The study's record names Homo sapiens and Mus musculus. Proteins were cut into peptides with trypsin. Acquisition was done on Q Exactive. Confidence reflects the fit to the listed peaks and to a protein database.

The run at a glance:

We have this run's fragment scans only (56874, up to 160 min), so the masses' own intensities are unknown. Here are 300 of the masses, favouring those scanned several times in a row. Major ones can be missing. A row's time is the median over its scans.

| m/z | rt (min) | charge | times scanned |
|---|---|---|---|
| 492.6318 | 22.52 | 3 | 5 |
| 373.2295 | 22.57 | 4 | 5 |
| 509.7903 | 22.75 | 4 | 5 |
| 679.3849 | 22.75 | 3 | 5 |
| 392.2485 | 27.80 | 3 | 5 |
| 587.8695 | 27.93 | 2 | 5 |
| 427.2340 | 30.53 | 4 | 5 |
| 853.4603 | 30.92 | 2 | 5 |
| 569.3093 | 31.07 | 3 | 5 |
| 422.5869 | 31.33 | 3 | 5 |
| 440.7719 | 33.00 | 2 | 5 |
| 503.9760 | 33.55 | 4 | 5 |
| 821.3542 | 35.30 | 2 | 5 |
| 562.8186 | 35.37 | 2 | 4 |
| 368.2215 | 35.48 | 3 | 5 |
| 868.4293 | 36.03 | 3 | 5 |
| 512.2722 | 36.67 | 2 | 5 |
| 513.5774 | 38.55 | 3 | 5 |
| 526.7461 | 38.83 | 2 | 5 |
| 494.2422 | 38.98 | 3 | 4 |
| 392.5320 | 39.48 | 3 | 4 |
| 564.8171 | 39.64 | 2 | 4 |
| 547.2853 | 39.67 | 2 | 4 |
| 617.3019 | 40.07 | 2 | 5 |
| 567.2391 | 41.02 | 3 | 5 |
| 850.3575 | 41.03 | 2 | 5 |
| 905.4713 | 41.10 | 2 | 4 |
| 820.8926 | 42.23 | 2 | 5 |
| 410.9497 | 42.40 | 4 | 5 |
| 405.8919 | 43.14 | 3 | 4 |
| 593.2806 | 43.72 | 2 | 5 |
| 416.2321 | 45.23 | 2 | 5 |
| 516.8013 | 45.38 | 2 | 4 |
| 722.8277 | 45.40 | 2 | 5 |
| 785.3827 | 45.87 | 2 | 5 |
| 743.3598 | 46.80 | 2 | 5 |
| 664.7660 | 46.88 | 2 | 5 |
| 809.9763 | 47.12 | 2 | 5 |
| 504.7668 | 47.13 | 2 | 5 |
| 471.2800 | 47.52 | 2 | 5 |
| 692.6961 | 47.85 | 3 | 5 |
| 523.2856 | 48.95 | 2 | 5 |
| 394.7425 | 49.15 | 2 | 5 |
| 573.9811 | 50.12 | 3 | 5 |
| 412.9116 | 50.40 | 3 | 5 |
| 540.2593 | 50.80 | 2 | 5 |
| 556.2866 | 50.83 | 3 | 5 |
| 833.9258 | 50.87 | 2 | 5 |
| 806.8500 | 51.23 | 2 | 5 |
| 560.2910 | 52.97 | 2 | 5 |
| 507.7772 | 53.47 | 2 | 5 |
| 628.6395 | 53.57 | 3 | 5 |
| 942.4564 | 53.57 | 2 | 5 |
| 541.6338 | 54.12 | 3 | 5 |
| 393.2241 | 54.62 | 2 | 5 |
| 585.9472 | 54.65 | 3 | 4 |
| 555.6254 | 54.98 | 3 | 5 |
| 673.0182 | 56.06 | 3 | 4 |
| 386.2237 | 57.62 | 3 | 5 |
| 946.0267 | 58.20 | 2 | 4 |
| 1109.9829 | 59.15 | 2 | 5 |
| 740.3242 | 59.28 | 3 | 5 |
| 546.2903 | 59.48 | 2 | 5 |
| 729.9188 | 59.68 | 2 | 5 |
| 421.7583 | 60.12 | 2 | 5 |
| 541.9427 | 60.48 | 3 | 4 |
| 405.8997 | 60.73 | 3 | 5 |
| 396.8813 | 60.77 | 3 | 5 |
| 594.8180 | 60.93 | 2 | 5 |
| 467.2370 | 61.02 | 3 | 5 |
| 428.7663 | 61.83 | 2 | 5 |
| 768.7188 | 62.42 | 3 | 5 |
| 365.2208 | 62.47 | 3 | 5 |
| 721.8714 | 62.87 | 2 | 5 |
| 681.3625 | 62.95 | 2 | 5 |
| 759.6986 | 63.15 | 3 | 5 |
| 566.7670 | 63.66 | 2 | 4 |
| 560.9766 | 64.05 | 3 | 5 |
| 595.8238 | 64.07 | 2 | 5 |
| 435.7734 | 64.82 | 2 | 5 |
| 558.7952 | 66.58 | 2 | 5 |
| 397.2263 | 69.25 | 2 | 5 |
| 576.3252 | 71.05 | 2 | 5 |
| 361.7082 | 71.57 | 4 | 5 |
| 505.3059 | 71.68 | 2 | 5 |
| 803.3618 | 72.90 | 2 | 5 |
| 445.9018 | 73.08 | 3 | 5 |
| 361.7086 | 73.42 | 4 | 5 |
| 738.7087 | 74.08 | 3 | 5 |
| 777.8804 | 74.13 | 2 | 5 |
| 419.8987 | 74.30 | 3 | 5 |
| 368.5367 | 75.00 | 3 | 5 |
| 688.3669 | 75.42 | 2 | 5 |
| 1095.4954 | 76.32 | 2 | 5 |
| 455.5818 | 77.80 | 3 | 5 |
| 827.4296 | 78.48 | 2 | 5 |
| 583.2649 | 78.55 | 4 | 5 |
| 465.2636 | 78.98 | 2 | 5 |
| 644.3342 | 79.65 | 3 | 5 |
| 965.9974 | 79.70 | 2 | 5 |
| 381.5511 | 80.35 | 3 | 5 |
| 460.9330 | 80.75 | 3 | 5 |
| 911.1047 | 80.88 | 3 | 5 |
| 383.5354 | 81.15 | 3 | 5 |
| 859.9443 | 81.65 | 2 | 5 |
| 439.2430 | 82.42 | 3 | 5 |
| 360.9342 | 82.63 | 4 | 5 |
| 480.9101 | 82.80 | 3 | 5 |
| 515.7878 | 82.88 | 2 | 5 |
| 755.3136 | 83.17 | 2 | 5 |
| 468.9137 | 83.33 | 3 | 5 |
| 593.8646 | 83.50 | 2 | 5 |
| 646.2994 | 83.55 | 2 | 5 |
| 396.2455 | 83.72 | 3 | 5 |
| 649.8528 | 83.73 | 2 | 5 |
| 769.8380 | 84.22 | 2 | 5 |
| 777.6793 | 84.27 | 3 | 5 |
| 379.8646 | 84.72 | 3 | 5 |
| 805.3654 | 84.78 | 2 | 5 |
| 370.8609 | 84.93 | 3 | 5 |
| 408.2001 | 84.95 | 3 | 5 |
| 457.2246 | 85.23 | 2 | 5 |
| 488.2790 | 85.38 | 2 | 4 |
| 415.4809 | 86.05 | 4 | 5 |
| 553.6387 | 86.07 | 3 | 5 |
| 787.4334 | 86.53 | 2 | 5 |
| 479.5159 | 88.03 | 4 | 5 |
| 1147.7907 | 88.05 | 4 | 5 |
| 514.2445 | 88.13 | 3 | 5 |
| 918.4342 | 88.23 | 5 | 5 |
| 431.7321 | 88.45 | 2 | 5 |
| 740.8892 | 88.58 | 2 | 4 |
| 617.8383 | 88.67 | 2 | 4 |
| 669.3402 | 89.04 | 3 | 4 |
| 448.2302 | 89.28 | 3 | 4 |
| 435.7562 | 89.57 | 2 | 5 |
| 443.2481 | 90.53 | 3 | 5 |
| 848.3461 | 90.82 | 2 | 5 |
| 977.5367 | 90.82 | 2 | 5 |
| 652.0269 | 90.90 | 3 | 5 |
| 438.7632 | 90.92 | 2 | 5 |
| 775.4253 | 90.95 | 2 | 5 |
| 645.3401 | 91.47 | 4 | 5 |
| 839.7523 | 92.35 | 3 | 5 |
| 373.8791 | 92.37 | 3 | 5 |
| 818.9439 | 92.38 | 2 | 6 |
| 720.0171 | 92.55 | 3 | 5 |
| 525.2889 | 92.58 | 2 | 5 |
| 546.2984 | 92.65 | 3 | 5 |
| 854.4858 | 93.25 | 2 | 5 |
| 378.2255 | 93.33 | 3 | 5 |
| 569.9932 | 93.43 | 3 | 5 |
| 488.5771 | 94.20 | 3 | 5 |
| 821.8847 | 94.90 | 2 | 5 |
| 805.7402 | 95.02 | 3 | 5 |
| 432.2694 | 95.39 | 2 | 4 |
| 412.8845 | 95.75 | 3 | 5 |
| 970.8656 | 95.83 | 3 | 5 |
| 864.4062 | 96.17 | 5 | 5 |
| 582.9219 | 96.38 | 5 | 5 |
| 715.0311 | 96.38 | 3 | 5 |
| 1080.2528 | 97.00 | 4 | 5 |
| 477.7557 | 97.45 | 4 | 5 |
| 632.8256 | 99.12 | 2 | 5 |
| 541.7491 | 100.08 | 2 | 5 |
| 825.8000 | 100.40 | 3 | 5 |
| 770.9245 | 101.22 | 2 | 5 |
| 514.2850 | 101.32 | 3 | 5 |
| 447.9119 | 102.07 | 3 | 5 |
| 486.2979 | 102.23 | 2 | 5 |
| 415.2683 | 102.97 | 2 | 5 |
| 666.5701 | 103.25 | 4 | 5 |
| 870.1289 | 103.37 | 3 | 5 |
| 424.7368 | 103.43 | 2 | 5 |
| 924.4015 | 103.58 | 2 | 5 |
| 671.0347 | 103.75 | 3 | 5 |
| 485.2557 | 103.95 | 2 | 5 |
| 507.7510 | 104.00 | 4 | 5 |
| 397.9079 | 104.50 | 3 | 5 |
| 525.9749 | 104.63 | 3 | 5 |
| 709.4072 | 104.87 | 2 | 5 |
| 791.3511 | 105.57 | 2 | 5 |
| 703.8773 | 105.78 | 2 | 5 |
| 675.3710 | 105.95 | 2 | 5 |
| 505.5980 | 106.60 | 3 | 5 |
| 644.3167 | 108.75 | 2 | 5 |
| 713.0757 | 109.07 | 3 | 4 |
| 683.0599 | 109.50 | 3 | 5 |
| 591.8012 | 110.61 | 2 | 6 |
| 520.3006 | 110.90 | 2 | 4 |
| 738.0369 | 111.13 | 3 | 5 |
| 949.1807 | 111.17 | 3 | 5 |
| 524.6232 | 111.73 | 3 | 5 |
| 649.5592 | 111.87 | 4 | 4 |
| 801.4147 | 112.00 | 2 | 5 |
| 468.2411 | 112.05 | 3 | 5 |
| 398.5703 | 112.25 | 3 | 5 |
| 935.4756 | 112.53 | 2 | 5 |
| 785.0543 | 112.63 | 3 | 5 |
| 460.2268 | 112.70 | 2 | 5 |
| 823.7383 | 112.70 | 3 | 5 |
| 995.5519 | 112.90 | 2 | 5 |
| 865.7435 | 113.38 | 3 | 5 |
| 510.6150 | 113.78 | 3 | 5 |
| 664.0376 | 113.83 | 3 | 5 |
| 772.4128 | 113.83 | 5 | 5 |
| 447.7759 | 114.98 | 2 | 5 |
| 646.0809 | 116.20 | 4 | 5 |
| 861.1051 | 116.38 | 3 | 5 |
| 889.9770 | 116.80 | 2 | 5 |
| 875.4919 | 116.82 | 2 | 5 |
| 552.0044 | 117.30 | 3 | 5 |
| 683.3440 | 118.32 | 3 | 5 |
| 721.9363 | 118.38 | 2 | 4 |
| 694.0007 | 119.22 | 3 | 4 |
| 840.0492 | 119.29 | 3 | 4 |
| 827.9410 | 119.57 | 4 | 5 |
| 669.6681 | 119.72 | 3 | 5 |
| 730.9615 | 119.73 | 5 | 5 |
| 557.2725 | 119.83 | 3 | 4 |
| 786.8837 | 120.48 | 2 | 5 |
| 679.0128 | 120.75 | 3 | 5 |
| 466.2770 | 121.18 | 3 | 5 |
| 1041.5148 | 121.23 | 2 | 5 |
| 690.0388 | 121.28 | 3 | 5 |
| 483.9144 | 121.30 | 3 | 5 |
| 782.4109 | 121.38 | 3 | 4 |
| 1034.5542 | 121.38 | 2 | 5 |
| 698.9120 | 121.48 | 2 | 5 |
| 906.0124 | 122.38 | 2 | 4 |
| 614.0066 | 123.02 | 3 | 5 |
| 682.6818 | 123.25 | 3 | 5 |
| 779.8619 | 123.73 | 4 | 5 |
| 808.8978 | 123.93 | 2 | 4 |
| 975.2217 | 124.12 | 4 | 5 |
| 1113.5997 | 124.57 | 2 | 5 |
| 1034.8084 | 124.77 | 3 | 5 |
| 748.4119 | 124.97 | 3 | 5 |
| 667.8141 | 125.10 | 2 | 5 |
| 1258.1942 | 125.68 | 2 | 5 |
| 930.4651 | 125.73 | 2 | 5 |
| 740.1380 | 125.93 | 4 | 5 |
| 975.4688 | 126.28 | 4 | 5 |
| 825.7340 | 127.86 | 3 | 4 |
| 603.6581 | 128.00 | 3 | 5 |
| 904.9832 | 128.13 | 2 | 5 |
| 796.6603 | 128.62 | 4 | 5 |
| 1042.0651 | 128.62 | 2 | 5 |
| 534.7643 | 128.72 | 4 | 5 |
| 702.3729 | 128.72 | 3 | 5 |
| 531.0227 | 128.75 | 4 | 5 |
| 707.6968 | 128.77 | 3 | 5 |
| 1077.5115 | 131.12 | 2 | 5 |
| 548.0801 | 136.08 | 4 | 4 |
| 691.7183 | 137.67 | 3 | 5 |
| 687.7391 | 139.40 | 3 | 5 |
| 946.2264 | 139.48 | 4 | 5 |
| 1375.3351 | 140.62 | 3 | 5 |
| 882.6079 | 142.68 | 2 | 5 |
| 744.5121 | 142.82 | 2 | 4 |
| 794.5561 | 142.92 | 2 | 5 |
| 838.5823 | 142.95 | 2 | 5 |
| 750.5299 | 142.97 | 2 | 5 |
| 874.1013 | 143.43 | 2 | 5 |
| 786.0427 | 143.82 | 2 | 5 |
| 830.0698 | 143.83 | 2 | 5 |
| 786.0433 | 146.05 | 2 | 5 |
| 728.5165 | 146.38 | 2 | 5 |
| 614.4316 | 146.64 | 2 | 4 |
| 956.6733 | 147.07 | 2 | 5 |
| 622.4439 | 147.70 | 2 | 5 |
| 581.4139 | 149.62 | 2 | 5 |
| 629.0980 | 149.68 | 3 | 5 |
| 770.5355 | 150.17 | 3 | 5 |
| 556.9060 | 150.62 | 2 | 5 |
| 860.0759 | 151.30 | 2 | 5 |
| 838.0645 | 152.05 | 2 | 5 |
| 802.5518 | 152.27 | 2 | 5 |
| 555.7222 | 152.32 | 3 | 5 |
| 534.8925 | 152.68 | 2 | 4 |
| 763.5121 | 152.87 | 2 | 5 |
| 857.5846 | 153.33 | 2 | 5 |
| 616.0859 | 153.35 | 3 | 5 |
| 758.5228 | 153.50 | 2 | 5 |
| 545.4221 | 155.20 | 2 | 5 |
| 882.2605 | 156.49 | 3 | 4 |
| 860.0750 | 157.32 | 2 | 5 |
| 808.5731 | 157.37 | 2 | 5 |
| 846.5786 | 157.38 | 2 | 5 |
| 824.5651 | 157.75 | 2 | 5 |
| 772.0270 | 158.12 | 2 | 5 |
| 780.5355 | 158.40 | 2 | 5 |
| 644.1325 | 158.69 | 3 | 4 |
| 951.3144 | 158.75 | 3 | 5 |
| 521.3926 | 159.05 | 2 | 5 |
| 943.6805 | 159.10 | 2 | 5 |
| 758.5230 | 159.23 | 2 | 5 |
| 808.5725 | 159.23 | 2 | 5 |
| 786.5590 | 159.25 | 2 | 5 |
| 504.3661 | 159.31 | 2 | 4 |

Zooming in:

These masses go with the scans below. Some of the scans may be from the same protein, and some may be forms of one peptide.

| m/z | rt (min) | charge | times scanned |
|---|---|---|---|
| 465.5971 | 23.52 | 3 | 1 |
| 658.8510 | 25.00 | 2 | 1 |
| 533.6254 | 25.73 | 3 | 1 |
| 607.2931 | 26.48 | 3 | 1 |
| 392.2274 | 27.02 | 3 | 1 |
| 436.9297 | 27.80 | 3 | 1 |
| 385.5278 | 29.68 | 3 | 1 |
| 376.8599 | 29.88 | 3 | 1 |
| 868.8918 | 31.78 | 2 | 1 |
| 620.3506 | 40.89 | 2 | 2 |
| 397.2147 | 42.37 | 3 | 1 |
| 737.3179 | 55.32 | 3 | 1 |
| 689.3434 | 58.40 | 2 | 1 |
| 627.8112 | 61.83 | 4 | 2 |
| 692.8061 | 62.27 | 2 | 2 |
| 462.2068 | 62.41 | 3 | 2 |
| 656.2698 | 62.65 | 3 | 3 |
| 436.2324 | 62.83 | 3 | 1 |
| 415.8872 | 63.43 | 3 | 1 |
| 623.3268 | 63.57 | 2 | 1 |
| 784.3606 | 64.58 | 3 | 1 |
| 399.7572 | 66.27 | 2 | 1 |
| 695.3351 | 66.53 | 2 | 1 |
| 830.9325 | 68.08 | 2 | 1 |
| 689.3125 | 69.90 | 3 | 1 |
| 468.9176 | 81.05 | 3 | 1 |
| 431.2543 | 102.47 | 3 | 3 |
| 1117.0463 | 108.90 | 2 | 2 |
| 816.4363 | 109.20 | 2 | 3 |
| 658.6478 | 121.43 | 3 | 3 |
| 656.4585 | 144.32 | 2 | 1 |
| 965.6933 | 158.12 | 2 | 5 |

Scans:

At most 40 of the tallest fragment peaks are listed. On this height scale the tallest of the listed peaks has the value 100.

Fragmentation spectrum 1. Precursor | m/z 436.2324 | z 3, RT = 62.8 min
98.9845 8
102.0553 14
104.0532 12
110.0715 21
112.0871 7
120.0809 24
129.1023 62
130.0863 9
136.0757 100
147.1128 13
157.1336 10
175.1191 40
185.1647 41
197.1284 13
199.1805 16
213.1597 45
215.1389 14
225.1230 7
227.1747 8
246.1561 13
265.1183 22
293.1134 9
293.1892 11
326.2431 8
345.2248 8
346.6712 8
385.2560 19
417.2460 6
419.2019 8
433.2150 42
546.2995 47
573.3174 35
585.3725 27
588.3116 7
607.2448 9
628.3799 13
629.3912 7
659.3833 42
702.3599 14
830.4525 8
Hits: {"YEALKEPMVAR": "99%"}
Source protein: Spectrin alpha chain, non-erythrocytic 1 (SPTAN1, Q13813)
Matched peaks: 175.1191 [y1] | 246.1561 [y2] | 345.2248 [y3] | 573.3174 [y5] | 702.3599 [y6] | 830.4525 [y7] | 293.1134 [b2] | 265.1183 [a2] | 102.0553 [immonium E] | 104.0532 [immonium M] | 112.0871 [immonium R-NH3] | 136.0757 [immonium Y]

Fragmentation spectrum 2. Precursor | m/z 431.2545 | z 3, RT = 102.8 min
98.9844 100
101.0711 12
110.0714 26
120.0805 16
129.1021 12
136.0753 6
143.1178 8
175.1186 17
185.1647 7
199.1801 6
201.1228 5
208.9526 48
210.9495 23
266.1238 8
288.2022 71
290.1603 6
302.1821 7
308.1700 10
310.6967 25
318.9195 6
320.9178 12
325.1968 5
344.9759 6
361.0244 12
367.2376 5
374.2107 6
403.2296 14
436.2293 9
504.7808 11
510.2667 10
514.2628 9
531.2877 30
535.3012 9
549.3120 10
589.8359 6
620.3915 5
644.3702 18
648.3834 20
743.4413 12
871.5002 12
Hits: {"LGLHQVLQDLR": "99%"}
Source protein: Protein diaphanous homolog 1 (DIAPH1, O60610)
Matched peaks: 175.1186 [y1] | 288.2022 [y2] | 403.2296 [y3] | 531.2877 [y4] | 644.3702 [y5] | 743.4413 [y6] | 871.5002 [y7] | 504.7808 [y8++] | 589.8359 [y10++] | 549.3120 [b5] | 648.3834 [b6] | 514.2628 [y4-NH3] | 143.1178 [a2] | 620.3915 [a6] | 266.1238 [int(HQ)] | 308.1700 [int(GLH)] | 436.2293 [int(GLHQ)] | 101.0711 [immonium Q] | 110.0714 [immonium H]

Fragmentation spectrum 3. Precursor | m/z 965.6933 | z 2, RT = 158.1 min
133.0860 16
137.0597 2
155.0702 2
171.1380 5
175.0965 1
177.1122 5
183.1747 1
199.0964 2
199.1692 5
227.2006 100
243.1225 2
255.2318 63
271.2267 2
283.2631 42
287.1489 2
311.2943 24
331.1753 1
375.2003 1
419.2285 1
Hits: no peptide assigned

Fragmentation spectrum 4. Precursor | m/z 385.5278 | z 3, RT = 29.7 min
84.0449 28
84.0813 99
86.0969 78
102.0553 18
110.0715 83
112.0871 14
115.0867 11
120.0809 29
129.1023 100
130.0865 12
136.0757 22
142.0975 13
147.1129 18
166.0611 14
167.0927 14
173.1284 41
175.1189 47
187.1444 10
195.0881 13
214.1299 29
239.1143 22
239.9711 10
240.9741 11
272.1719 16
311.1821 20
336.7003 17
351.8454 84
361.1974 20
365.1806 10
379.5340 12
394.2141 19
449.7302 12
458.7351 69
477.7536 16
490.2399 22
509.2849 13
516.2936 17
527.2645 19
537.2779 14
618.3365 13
Hits: {"THEDRPFPR": "99%"}
Source protein: Kinesin-like protein KIF1B (KIF1B, O60333)
Matched peaks: 175.1189 [y1] | 272.1719 [y2] | 516.2936 [y4] | 336.7003 [y5++] | 394.2141 [y6++] | 458.7351 [y7++] | 527.2645 [y8++] | 351.8454 [y8+++] | 239.1143 [b2] | 449.7302 [y7-H2O++] | 84.0449 [immonium E-H2O] | 102.0553 [immonium E] | 110.0715 [immonium H] | 112.0871 [immonium R-NH3] | 120.0809 [immonium F]
Further peaks fit a co-eluting peptide: RGPPEKEWR (3+, m/z 385.54): 214.1299 [b2] | 311.1821 [b3] | 361.1974 [y2] | 490.2399 [y3] | 537.2779 [b5] | 618.3365 [y4]

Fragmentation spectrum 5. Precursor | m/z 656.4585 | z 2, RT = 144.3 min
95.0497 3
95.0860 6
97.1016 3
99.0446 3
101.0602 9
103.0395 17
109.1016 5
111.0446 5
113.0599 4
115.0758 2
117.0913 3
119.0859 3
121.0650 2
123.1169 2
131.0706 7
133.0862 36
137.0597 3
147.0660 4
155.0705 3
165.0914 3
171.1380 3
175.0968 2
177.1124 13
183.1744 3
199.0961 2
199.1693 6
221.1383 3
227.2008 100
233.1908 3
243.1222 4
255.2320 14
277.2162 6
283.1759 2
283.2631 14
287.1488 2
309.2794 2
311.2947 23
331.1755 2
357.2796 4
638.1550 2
Hits: none found

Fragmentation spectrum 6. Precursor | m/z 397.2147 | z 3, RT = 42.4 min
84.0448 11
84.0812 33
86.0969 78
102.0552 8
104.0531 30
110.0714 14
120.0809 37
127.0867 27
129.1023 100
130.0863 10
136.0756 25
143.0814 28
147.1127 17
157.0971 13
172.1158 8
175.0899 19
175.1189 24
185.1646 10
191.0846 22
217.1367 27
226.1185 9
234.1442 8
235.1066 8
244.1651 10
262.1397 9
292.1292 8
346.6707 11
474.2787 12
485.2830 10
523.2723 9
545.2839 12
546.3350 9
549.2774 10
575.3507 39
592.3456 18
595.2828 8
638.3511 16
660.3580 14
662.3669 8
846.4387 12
Hits: {"VDKWWGNRK via the M+1 peak": "90%"}
Source protein: Large ribosomal subunit protein uL6 (RPL9, P32969)
Matched peaks: 147.1127 [y1] | 474.2787 [y4] | 660.3580 [y5] | 846.4387 [y6] | 545.2839 [y8++] | 129.1023 [y1-H2O] | 130.0863 [y1-NH3] | 84.0812 [immonium K-NH3]

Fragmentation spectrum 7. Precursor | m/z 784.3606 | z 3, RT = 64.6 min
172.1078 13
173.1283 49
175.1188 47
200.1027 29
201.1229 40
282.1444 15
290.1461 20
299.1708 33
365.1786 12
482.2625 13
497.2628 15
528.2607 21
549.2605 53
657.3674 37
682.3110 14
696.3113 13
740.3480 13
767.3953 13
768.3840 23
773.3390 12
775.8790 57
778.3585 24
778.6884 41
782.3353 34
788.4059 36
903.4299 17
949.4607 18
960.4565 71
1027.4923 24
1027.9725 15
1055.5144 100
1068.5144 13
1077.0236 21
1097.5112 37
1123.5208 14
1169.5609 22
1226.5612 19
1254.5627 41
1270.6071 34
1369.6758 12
Hits: {"MREANFTVSSMHGDMPQKER": "90%"}
Source protein: Eukaryotic initiation factor 4A-III (EIF4A3, P38919)
Matched peaks: 175.1188 [y1] | 657.3674 [y5] | 788.4059 [y6] | 903.4299 [y7] | 960.4565 [y8] | 1097.5112 [y9] | 549.2605 [y9++] | 949.4607 [b8] | 1123.5208 [b10] | 1254.5627 [b11] | 696.3113 [b12++] | 782.3353 [b14++] | 773.3390 [b14-H2O++] | 1226.5612 [a11] | 778.3585 [prec-H2O+++] | 778.6884 [prec-NH3+++] | 173.1283 [int(TV-CO)] | 201.1229 [int(TV)]

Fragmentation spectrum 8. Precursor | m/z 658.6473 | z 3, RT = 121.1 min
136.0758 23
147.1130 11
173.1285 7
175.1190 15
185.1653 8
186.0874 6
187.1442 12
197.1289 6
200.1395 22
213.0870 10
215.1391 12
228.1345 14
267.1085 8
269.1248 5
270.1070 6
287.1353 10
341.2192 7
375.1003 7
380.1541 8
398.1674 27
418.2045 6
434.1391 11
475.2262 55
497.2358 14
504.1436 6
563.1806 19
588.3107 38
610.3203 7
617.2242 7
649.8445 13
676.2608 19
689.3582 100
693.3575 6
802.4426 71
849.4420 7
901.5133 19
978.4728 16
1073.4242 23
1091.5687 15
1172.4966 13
Hits: unidentified

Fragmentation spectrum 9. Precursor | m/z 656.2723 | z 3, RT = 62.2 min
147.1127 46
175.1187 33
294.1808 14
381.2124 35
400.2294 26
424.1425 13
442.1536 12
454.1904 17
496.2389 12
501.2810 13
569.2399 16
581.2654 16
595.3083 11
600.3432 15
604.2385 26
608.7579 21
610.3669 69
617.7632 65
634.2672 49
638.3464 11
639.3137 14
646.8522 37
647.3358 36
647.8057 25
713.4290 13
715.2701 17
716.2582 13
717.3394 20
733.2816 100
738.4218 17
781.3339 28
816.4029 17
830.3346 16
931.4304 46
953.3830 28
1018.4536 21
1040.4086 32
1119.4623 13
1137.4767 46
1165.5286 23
Hits: {"KNDMDEPPSGDFGGDEEK": "90%"}
Source protein: Chromodomain-helicase-DNA-binding protein 4 (CHD4, Q14839)
Matched peaks: 147.1127 [y1] | 634.2672 [y6] | 781.3339 [y7] | 953.3830 [y9] | 1040.4086 [y10] | 1137.4767 [y11] | 569.2399 [y11++] | 617.7632 [y12++] | 604.2385 [b5] | 733.2816 [b6] | 830.3346 [b7] | 1119.4623 [y11-H2O] | 608.7579 [y12-H2O++] | 715.2701 [b6-H2O] | 716.2582 [b6-NH3] | 454.1904 [int(PPSGD)]

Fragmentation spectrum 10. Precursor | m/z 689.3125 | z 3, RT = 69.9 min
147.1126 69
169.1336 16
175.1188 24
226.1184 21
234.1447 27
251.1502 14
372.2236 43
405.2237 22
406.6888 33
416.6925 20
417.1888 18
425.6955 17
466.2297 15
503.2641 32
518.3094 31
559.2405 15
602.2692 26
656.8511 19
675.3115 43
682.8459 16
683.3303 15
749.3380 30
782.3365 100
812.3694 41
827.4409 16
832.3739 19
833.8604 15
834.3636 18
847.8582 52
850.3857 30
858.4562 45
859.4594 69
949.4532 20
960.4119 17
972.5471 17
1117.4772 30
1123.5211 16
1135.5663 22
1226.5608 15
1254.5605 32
Against scan 7, the neutral mass is about 285.14 Da lighter. Shared peaks include scan 7's b8, b10, b11 and b14++. Moved by the same mass, divided by the ion's charge: scan 7's y5 to 372.2236 (y3 here), y6 to 503.2641 (y4 here), y8 to 675.3115 (y6 here), y9 to 812.3694 (y7 here), y9++ to 406.6888 (y7++ here).
Hits: {"MREANFTVSSMHGDMPQK": "99%"}
Source protein: Eukaryotic initiation factor 4A-III (EIF4A3, P38919)
Matched peaks: 147.1126 [y1] | 372.2236 [y3] | 503.2641 [y4] | 675.3115 [y6] | 812.3694 [y7] | 406.6888 [y7++] | 1117.4772 [y10] | 559.2405 [y10++] | 417.1888 [b3] | 602.2692 [b5] | 749.3380 [b6] | 850.3857 [b7] | 425.6955 [b7++] | 949.4532 [b8] | 1123.5211 [b10] | 1254.5605 [b11] | 782.3365 [b14++] | 847.8582 [b15++] | 960.4119 [b17++] | 832.3739 [b7-H2O] | 416.6925 [b7-H2O++] | 466.2297 [b8-H2O++] | 1226.5608 [a11] | 226.1184 [int(PQ)]

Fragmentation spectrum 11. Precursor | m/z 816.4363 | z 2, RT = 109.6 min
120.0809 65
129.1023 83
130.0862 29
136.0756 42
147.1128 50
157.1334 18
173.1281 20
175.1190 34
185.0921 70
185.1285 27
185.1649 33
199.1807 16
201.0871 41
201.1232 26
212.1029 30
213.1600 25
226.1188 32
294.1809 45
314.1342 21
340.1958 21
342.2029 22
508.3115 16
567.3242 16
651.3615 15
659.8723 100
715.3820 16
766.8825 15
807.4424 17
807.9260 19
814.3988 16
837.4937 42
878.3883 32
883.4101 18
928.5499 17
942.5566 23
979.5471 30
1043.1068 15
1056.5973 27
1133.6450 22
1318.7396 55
Hits: {"[Acetyl]-AAEPNKTEIQTLFK": "99%"}
Source protein: ADP-ribosylation factor GTPase-activating protein 2 (ARFGAP2, Q8N6H7)
Matched peaks: 147.1128 [y1] | 294.1809 [y2] | 508.3115 [y4] | 979.5471 [y8] | 1318.7396 [y11] | 659.8723 [y11++] | 185.0921 [b2] | 314.1342 [b3] | 883.4101 [b8] | 129.1023 [y1-H2O] | 130.0862 [y1-NH3] | 651.3615 [y11-NH3++] | 715.3820 [y12-H2O++] | 807.9260 [prec-NH3++] | 201.0871 [int(AE)] | 212.1029 [int(PN)] | 340.1958 [int(PNK)] | 120.0809 [immonium F]

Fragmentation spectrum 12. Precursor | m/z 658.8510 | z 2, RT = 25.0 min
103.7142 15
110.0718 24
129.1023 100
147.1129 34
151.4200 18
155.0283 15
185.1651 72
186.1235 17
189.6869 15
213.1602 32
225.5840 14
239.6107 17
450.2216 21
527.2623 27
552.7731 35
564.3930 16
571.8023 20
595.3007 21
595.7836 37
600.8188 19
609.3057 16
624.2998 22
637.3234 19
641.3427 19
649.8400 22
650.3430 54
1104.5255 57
Hits: no confident match

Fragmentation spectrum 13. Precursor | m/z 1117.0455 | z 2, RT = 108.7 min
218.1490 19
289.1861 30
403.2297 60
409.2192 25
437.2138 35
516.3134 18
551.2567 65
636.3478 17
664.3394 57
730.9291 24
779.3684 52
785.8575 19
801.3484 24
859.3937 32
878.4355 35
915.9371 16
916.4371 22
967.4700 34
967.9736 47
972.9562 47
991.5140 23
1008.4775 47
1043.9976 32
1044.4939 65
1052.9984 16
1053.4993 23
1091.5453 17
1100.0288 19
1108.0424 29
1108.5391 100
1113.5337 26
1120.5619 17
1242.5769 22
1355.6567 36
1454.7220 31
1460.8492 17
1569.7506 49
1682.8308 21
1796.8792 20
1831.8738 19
Hits: no peptide assigned

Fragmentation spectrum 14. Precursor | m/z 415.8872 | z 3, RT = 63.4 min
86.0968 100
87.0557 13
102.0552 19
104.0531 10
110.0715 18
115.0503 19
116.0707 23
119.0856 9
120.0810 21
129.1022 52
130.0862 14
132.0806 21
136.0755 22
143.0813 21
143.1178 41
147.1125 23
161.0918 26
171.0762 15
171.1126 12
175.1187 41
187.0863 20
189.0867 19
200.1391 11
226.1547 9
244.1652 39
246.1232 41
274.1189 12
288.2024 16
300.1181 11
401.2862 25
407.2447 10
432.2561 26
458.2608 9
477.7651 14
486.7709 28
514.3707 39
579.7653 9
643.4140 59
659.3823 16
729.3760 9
Hits: {"SWGTEKVDVPK": "90%"}
Source protein: Pseudouridylate synthase 1 homolog (PUS1, Q9Y606)
Matched peaks: 147.1125 [y1] | 244.1652 [y2] | 458.2608 [y4] | 486.7709 [y9++] | 274.1189 [b2] | 129.1022 [y1-H2O] | 130.0862 [y1-NH3] | 226.1547 [y2-H2O] | 477.7651 [y9-H2O++] | 246.1232 [a2] | 102.0552 [immonium E]

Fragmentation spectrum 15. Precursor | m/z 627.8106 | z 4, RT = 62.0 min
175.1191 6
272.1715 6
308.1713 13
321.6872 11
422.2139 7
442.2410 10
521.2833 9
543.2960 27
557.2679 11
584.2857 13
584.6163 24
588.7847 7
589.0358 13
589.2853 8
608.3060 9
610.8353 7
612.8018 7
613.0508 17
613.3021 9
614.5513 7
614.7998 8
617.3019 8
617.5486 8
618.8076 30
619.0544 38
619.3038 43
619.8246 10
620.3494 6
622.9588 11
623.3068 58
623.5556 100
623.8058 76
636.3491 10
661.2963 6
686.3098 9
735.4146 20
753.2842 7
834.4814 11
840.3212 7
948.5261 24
Hits: none found

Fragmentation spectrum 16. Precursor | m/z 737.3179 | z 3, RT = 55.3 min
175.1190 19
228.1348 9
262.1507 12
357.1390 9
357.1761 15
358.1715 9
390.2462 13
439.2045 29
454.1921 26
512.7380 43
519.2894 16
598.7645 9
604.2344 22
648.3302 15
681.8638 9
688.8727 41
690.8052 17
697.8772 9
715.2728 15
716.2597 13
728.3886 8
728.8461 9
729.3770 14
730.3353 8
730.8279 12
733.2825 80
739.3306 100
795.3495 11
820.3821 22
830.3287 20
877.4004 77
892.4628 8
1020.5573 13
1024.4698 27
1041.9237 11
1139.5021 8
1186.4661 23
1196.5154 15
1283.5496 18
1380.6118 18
Relative to scan 9, the neutral mass is about 243.14 Da heavier. Shared peaks include that scan's b5, b6 and b7. Shifted by that mass: scan 9's y1 to 390.2462 (y3 here), y6 to 877.4004 (y8 here), y7 to 1024.4698 (y9 here), y9 to 1196.5154 (y11 here), y10 to 1283.5496 (y12 here).
Hits: {"KNDMDEPPSGDFGGDEEKSR": "99%"}
Source protein: Chromodomain-helicase-DNA-binding protein 4 (CHD4, Q14839)
Matched peaks: 175.1190 [y1] | 262.1507 [y2] | 390.2462 [y3] | 519.2894 [y4] | 648.3302 [y5] | 820.3821 [y7] | 877.4004 [y8] | 439.2045 [y8++] | 1024.4698 [y9] | 512.7380 [y9++] | 1139.5021 [y10] | 1196.5154 [y11] | 598.7645 [y11++] | 1283.5496 [y12] | 1380.6118 [y13] | 690.8052 [y13++] | 739.3306 [y14++] | 358.1715 [b3] | 604.2344 [b5] | 733.2825 [b6] | 830.3287 [b7] | 1186.4661 [b11] | 715.2728 [b6-H2O] | 716.2597 [b6-NH3] | 357.1390 [int(PSGD)] | 454.1921 [int(PPSGD)]

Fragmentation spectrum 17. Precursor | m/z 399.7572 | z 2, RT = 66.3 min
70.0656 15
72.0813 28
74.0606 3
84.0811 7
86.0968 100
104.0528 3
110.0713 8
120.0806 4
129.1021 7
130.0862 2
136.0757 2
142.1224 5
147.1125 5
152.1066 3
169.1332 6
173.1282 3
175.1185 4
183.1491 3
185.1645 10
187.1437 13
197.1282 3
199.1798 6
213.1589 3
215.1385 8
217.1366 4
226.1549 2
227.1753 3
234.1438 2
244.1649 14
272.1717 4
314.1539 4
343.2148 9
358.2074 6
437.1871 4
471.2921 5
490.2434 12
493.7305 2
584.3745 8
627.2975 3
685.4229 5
Hits: {"LTLLNPK": "99%"}
Source protein: ATP-citrate synthase (ACLY, P53396)
Matched peaks: 147.1125 [y1] | 244.1649 [y2] | 358.2074 [y3] | 471.2921 [y4] | 584.3745 [y5] | 685.4229 [y6] | 343.2148 [y6++] | 215.1385 [b2] | 129.1021 [y1-H2O] | 130.0862 [y1-NH3] | 226.1549 [y2-H2O] | 197.1282 [b2-H2O] | 187.1437 [a2] | 199.1798 [int(LL-CO)] | 227.1753 [int(LL)] | 70.0656 [immonium P] | 74.0606 [immonium T] | 84.0811 [immonium K-NH3] | 86.0968 [immonium L/I]

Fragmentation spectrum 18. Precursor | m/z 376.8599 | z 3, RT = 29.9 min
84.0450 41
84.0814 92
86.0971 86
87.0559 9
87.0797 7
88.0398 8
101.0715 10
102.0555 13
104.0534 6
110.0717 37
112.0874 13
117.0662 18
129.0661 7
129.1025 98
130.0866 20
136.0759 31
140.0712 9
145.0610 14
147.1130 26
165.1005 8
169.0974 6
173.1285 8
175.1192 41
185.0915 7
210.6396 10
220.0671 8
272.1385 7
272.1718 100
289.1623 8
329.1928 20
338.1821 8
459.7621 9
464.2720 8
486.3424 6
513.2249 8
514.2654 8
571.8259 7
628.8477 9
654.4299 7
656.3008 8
Hits: {"SGSLKGPDDPR": "90%"}
Source protein: Protein bicaudal D homolog 1 (BICD1, Q96G01)
Matched peaks: 175.1192 [y1] | 272.1718 [y2] | 656.3008 [y6] | 145.0610 [b2] | 117.0662 [a2] | 84.0814 [immonium K-NH3] | 86.0971 [immonium L/I] | 88.0398 [immonium D] | 112.0874 [immonium R-NH3]

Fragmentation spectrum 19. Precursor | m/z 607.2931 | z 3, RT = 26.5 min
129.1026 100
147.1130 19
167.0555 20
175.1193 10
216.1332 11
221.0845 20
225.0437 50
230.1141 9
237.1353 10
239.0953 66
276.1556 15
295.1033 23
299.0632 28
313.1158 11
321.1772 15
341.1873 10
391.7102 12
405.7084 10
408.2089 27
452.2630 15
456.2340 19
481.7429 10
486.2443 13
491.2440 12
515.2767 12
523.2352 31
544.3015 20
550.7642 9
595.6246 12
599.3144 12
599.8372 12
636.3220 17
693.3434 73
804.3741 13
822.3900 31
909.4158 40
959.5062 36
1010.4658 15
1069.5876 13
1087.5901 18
Hits: {"SKVHTQETSEGLDSSSK": "99%"}
Source protein: Glutathione S-transferase C-terminal domain-containing protein (GSTCD, Q8NEC7)
Matched peaks: 147.1130 [y1] | 321.1772 [y3] | 408.2089 [y4] | 523.2352 [y5] | 636.3220 [y6] | 693.3434 [y7] | 822.3900 [y8] | 909.4158 [y9] | 1010.4658 [y10] | 216.1332 [b2] | 452.2630 [b4] | 341.1873 [b6++] | 405.7084 [b7++] | 456.2340 [b8++] | 129.1026 [y1-H2O] | 804.3741 [y8-H2O]

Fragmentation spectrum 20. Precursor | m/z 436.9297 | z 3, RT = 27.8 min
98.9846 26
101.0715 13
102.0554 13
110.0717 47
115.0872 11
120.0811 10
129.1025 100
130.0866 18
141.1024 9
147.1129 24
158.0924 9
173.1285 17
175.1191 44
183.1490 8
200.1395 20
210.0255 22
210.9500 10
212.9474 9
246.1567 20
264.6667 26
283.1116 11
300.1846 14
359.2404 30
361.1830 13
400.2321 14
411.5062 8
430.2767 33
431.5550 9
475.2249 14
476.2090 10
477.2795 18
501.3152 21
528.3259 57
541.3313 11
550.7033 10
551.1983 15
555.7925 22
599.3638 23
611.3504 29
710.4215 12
Hits: {"NLKPSAVAPQRK": "99%"}
Source protein: Exportin-6 (XPO6, Q96QU8)
Matched peaks: 147.1129 [y1] | 528.3259 [y4] | 264.6667 [y4++] | 599.3638 [y5] | 300.1846 [y5++] | 477.2795 [y9++] | 541.3313 [y10++] | 611.3504 [b6] | 710.4215 [b7] | 129.1025 [y1-H2O] | 130.0866 [y1-NH3] | 200.1395 [a2] | 101.0715 [immonium Q]

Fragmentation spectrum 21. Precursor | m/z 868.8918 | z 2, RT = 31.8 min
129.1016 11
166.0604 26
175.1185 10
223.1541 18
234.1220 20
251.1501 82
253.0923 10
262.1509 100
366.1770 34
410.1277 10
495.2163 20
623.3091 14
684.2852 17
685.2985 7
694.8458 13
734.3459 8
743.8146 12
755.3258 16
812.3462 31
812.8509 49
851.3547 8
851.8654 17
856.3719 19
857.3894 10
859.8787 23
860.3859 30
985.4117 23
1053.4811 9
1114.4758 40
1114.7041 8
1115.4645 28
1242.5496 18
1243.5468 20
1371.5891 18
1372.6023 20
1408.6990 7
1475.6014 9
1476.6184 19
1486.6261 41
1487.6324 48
Hits: {"LHDEKEETAGSYDSR": "99%"}
Source protein: Protein diaphanous homolog 1 (DIAPH1, O60610)
Matched peaks: 175.1185 [y1] | 262.1509 [y2] | 684.2852 [y6] | 755.3258 [y7] | 856.3719 [y8] | 985.4117 [y9] | 1114.4758 [y10] | 1242.5496 [y11] | 1371.5891 [y12] | 1486.6261 [y13] | 743.8146 [y13++] | 812.3462 [y14++] | 251.1501 [b2] | 366.1770 [b3] | 495.2163 [b4] | 623.3091 [b5] | 1053.4811 [b9] | 1475.6014 [b13] | 734.3459 [b6-H2O] | 223.1541 [a2] | 859.8787 [prec-H2O++] | 860.3859 [prec-NH3++] | 253.0923 [int(HD)] | 812.8509 [y14++ isotope] | 1243.5468 [y11 isotope] | 1372.6023 [y12 isotope] | 1487.6324 [y13 isotope]

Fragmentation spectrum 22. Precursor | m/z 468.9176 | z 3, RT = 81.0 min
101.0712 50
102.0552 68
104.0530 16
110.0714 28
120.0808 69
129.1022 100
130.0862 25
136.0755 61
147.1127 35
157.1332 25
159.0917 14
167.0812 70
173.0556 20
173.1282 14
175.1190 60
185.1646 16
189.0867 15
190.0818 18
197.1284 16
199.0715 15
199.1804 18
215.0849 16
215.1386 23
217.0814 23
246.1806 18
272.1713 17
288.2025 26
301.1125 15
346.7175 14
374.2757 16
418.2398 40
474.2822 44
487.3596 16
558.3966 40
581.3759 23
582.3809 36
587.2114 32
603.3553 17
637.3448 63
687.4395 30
Hits: {"QMESELEALKVK": "99%"}
Source protein: Serine/threonine-protein kinase MRCK beta (CDC42BPB, Q9Y5S2)
Matched peaks: 147.1127 [y1] | 246.1806 [y2] | 374.2757 [y3] | 487.3596 [y4] | 558.3966 [y5] | 687.4395 [y6] | 129.1022 [y1-H2O] | 130.0862 [y1-NH3] | 587.2114 [b5-H2O] | 101.0712 [a1] | 102.0552 [immonium E] | 104.0530 [immonium M]

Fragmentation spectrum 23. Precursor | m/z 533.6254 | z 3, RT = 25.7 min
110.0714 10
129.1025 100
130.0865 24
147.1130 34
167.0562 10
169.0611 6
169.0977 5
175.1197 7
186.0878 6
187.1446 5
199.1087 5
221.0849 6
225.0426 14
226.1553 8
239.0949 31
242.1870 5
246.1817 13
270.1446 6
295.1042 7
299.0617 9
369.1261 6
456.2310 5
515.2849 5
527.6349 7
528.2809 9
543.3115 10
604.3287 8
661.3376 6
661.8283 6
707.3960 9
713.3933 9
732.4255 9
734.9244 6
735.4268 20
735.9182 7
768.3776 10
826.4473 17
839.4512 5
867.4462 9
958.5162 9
Hits: {"GQNRPTNVKENTIK": "90%"}
Source protein: Protein LSM14 homolog B (LSM14B, Q9BX40)
Matched peaks: 147.1130 [y1] | 604.3287 [y5] | 732.4255 [y6] | 707.3960 [y12++] | 186.0878 [b2] | 456.2310 [b4] | 768.3776 [b7] | 867.4462 [b8] | 129.1025 [y1-H2O] | 130.0865 [y1-NH3] | 242.1870 [y2-H2O] | 515.2849 [y9-NH3++] | 169.0611 [b2-NH3] | 661.3376 [b12-H2O++] | 661.8283 [b12-NH3++] | 839.4512 [a8]

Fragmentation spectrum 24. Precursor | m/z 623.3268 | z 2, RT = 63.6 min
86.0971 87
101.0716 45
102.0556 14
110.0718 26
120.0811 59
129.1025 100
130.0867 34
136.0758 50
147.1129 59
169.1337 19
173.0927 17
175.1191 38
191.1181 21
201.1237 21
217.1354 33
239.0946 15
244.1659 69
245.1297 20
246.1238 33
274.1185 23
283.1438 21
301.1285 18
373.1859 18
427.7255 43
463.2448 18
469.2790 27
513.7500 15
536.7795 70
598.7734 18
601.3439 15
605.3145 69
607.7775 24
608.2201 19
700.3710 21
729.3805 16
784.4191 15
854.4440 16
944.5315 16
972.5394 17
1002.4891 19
The same neutral mass as scan 14, at another charge and at about the same time. Recurring here: scan 14's b2, y1 and y2.
Hits: {"SWGTEKVDVPK": "90%"}
Source protein: Pseudouridylate synthase 1 homolog (PUS1, Q9Y606)
Matched peaks: 147.1129 [y1] | 244.1659 [y2] | 972.5394 [y9] | 274.1185 [b2] | 1002.4891 [b9] | 129.1025 [y1-H2O] | 130.0867 [y1-NH3] | 246.1238 [a2] | 102.0556 [immonium E]

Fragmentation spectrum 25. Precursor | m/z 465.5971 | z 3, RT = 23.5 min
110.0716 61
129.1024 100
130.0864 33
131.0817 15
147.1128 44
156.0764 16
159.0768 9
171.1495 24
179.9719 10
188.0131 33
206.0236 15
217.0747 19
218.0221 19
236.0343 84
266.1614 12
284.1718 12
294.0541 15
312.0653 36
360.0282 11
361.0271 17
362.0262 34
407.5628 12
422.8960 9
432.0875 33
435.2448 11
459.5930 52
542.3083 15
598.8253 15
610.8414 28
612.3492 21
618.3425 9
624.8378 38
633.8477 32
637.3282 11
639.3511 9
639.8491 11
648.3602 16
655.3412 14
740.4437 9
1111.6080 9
Hits: {"VVRQEKEELHK": "99%"}
Source protein: Serine/threonine-protein kinase MRCK beta (CDC42BPB, Q9Y5S2)
Matched peaks: 147.1128 [y1] | 284.1718 [y2] | 655.3412 [y5] | 598.8253 [y9++] | 648.3602 [y10++] | 612.3492 [b5] | 740.4437 [b6] | 435.2448 [b7++] | 1111.6080 [b9] | 624.8378 [b10++] | 129.1024 [y1-H2O] | 130.0864 [y1-NH3] | 266.1614 [y2-H2O] | 637.3282 [y5-H2O] | 639.3511 [y10-H2O++] | 639.8491 [y10-NH3++] | 171.1495 [a2] | 459.5930 [prec-H2O+++] | 542.3083 [int(RQEK)] | 110.0716 [immonium H]

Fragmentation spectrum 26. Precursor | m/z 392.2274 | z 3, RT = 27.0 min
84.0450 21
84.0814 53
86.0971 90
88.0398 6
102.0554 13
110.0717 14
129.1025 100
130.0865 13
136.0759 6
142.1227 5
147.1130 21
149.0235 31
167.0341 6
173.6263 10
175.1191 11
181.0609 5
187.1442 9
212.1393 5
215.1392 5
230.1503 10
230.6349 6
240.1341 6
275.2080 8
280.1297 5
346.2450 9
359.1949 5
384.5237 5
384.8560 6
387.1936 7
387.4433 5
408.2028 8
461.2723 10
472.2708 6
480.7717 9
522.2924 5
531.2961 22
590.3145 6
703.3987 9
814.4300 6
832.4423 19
Hits: {"LTKELEDAKK": "99%"}
Source protein: Protein diaphanous homolog 1 (DIAPH1, O60610)
Matched peaks: 147.1130 [y1] | 275.2080 [y2] | 346.2450 [y3] | 173.6263 [y3++] | 461.2723 [y4] | 590.3145 [y5] | 703.3987 [y6] | 832.4423 [y7] | 480.7717 [y8++] | 531.2961 [y9++] | 215.1392 [b2] | 129.1025 [y1-H2O] | 130.0865 [y1-NH3] | 814.4300 [y7-H2O] | 522.2924 [y9-H2O++] | 187.1442 [a2] | 212.1393 [int(TK-H2O)] | 230.1503 [int(TK)] | 359.1949 [int(TKE)] | 84.0450 [immonium E-H2O] | 84.0814 [immonium K-NH3] | 86.0971 [immonium L/I] | 88.0398 [immonium D] | 102.0554 [immonium E]

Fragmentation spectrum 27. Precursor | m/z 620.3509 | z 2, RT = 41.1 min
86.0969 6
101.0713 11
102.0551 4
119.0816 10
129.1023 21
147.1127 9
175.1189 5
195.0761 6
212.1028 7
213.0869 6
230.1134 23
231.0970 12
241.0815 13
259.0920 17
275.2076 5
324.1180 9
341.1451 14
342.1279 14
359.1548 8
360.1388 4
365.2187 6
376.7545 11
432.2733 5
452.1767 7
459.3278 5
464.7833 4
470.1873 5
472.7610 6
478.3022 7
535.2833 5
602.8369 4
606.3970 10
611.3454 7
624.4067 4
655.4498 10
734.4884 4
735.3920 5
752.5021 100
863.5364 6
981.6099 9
Hits: {"EETQPPVALKK": "99%"}
Source protein: SERPINE1 mRNA-binding protein 1 (SERBP1, Q8NC51)
Matched peaks: 147.1127 [y1] | 275.2076 [y2] | 459.3278 [y4] | 655.4498 [y6] | 752.5021 [y7] | 376.7545 [y7++] | 981.6099 [y9] | 259.0920 [b2] | 360.1388 [b3] | 129.1023 [y1-H2O] | 863.5364 [y8-NH3] | 432.2733 [y8-NH3++] | 241.0815 [b2-H2O] | 342.1279 [b3-H2O] | 470.1873 [b4-H2O] | 102.0551 [a1] | 231.0970 [a2] | 611.3454 [prec-H2O++] | 212.1028 [int(TQ-H2O)] | 230.1134 [int(TQ)] | 341.1451 [int(ETQ-H2O)] | 359.1548 [int(ETQ)] | 365.2187 [int(PPVA)] | 478.3022 [int(PPVAL)] | 606.3970 [int(PPVALK)] | 86.0969 [immonium L/I] | 101.0713 [immonium Q]

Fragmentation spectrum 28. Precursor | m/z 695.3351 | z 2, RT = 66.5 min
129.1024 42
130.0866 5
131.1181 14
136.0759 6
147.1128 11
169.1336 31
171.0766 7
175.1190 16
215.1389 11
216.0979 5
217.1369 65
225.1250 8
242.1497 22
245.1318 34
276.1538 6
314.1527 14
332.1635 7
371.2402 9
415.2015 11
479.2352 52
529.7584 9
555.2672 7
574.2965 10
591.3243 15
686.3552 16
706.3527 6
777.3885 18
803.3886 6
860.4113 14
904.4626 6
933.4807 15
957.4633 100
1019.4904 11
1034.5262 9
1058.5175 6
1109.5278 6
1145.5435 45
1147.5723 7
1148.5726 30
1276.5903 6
Hits: {"IMSTPGGEEAIER": "99%"}
Source protein: Kinesin-like protein KIF1B (KIF1B, O60333)
Matched peaks: 175.1190 [y1] | 803.3886 [y7] | 860.4113 [y8] | 957.4633 [y9] | 479.2352 [y9++] | 1058.5175 [y10] | 529.7584 [y10++] | 1145.5435 [y11] | 1276.5903 [y12] | 245.1318 [b2] | 332.1635 [b3] | 314.1527 [b3-H2O] | 415.2015 [b4-H2O] | 217.1369 [a2]

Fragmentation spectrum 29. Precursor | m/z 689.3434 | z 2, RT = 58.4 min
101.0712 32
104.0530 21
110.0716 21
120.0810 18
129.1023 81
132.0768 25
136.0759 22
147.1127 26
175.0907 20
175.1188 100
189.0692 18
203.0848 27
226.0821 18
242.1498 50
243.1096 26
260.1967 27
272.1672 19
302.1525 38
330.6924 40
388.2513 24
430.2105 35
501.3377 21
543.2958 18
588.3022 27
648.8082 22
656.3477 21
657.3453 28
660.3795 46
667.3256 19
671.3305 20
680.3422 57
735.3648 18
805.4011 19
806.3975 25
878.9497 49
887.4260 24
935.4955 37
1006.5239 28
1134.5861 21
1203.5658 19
Hits: {"MATGIEDSELRR": "90%"}
Source protein: Cullin-4A (CUL4A, Q13619)
Matched peaks: 175.1188 [y1] | 660.3795 [y5] | 588.3022 [y10++] | 203.0848 [b2] | 1203.5658 [b11] | 887.4260 [y7-NH3] | 175.0907 [a2] | 680.3422 [prec-H2O++] | 104.0530 [immonium M]

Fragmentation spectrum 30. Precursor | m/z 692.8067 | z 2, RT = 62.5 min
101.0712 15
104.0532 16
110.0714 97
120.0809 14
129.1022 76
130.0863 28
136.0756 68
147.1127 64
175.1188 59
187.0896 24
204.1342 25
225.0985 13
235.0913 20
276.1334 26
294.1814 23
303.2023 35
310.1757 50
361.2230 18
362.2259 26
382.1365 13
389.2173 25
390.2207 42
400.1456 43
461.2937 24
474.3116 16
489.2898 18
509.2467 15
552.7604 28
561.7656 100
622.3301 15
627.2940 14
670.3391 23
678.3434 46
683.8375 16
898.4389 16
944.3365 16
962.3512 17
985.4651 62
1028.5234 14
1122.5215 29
Hits: {"MMHSNMETLYK": "99%"}
Source protein: Protein diaphanous homolog 1 (DIAPH1, O60610)
Matched peaks: 147.1127 [y1] | 310.1757 [y2] | 898.4389 [y7] | 985.4651 [y8] | 1122.5215 [y9] | 561.7656 [y9++] | 400.1456 [b3] | 962.3512 [b8] | 129.1022 [y1-H2O] | 130.0863 [y1-NH3] | 552.7604 [y9-H2O++] | 382.1365 [b3-H2O] | 944.3365 [b8-H2O] | 235.0913 [a2] | 225.0985 [int(HS)] | 104.0532 [immonium M] | 110.0714 [immonium H] | 136.0756 [immonium Y]

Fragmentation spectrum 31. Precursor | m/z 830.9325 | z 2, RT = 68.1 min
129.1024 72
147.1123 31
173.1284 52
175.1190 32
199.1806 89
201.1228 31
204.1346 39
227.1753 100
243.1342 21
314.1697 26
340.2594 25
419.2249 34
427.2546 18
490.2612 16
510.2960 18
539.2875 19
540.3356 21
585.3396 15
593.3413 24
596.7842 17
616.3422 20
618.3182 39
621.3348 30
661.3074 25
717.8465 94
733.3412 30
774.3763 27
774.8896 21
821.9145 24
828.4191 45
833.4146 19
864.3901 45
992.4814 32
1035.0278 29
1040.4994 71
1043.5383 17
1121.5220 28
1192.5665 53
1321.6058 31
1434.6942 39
Hits: {"IILEAEKMDGAASQGK": "99%"}
Source protein: GTP-binding protein Rheb (RHEB, Q15382)
Matched peaks: 147.1123 [y1] | 204.1346 [y2] | 419.2249 [y4] | 490.2612 [y5] | 618.3182 [y7] | 733.3412 [y8] | 864.3901 [y9] | 992.4814 [y10] | 1121.5220 [y11] | 1192.5665 [y12] | 596.7842 [y12++] | 1321.6058 [y13] | 661.3074 [y13++] | 1434.6942 [y14] | 717.8465 [y14++] | 227.1753 [b2] | 340.2594 [b3] | 540.3356 [b5] | 1043.5383 [b9] | 129.1024 [y1-H2O] | 199.1806 [a2] | 821.9145 [prec-H2O++] | 243.1342 [int(LE)] | 314.1697 [int(LEA)] | 427.2546 [int(ILEA)]

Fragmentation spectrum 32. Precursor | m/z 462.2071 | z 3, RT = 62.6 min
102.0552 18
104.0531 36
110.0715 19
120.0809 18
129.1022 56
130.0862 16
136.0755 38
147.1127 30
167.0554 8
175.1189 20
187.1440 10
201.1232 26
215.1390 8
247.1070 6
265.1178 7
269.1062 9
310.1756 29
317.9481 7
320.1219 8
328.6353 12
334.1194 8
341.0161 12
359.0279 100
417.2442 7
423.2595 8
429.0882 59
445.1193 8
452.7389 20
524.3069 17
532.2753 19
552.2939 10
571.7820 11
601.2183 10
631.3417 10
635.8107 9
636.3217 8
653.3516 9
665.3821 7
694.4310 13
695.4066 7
Hits: {"MMHSNMETLYK": "99%"}
Source protein: Protein diaphanous homolog 1 (DIAPH1, O60610)
Matched peaks: 147.1127 [y1] | 310.1756 [y2] | 423.2595 [y3] | 524.3069 [y4] | 653.3516 [y5] | 601.2183 [b5] | 129.1022 [y1-H2O] | 130.0862 [y1-NH3] | 636.3217 [y5-NH3] | 102.0552 [immonium E] | 104.0531 [immonium M] | 110.0715 [immonium H] | 136.0755 [immonium Y]

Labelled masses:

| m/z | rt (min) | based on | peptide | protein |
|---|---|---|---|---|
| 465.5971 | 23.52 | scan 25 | VVRQEKEELHK | CDC42BPB |
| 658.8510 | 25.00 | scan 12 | no label | - |
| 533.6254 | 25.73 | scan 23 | GQNRPTNVKENTIK | LSM14B |
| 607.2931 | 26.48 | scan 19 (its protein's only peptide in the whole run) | SKVHTQETSEGLDSSSK | GSTCD (rests on one peptide) |
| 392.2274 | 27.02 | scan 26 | LTKELEDAKK | DIAPH1 |
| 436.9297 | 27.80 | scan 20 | NLKPSAVAPQRK | XPO6 |
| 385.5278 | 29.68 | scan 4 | THEDRPFPR | KIF1B |
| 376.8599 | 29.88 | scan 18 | SGSLKGPDDPR | BICD1 |
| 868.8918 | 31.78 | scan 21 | LHDEKEETAGSYDSR | DIAPH1 |
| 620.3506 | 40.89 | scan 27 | EETQPPVALKK | SERBP1 |
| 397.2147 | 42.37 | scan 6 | VDKWWGNRK via the M+1 peak | RPL9 |
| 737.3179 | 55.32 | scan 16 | KNDMDEPPSGDFGGDEEKSR | CHD4 |
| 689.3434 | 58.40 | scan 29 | MATGIEDSELRR | CUL4A |
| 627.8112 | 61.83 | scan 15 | no label | - |
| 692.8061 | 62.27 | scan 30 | MMHSNMETLYK | DIAPH1 |
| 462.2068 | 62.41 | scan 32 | MMHSNMETLYK | DIAPH1 |
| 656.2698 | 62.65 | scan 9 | KNDMDEPPSGDFGGDEEK | CHD4 |
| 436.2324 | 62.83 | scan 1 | YEALKEPMVAR | SPTAN1 |
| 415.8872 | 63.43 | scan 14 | SWGTEKVDVPK | PUS1 |
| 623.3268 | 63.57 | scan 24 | SWGTEKVDVPK | PUS1 |
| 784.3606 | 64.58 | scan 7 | MREANFTVSSMHGDMPQKER | EIF4A3 |
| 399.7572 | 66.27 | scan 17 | LTLLNPK | ACLY |
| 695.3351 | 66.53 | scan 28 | IMSTPGGEEAIER | KIF1B |
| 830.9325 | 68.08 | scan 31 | IILEAEKMDGAASQGK | RHEB |
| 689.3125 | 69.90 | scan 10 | MREANFTVSSMHGDMPQK | EIF4A3 |
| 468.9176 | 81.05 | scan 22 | QMESELEALKVK | CDC42BPB |
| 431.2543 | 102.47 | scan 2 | LGLHQVLQDLR | DIAPH1 |
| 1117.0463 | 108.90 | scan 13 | no label | - |
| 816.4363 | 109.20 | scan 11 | [Acetyl]-AAEPNKTEIQTLFK | ARFGAP2 |
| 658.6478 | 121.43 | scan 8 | no label | - |
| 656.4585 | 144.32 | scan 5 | no label | - |
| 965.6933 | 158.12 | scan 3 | no label | - |

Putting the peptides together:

- Scans 2, 21, 26, 30 and 32: 4 peptides of Protein diaphanous homolog 1 (DIAPH1, O60610). These scans cover residues 198-212, 341-351, 551-560 and 1106-1116 of its 1272 residues.
- Scans 4 and 28: 2 peptides of Kinesin-like protein KIF1B (KIF1B, O60333). These scans cover residues 464-476 and 814-822 of its 1816 residues.
- Scans 7 and 10: 2 peptides of Eukaryotic initiation factor 4A-III (EIF4A3, P38919). These scans cover residues 297-316 of its 411 residues.
- Scans 9 and 16: 2 peptides of Chromodomain-helicase-DNA-binding protein 4 (CHD4, Q14839). These scans cover residues 577-596 of its 1912 residues.
- Scans 22 and 25: 2 peptides of Serine/threonine-protein kinase MRCK beta (CDC42BPB, Q9Y5S2). These scans cover residues 537-547 and 656-667 of its 1711 residues.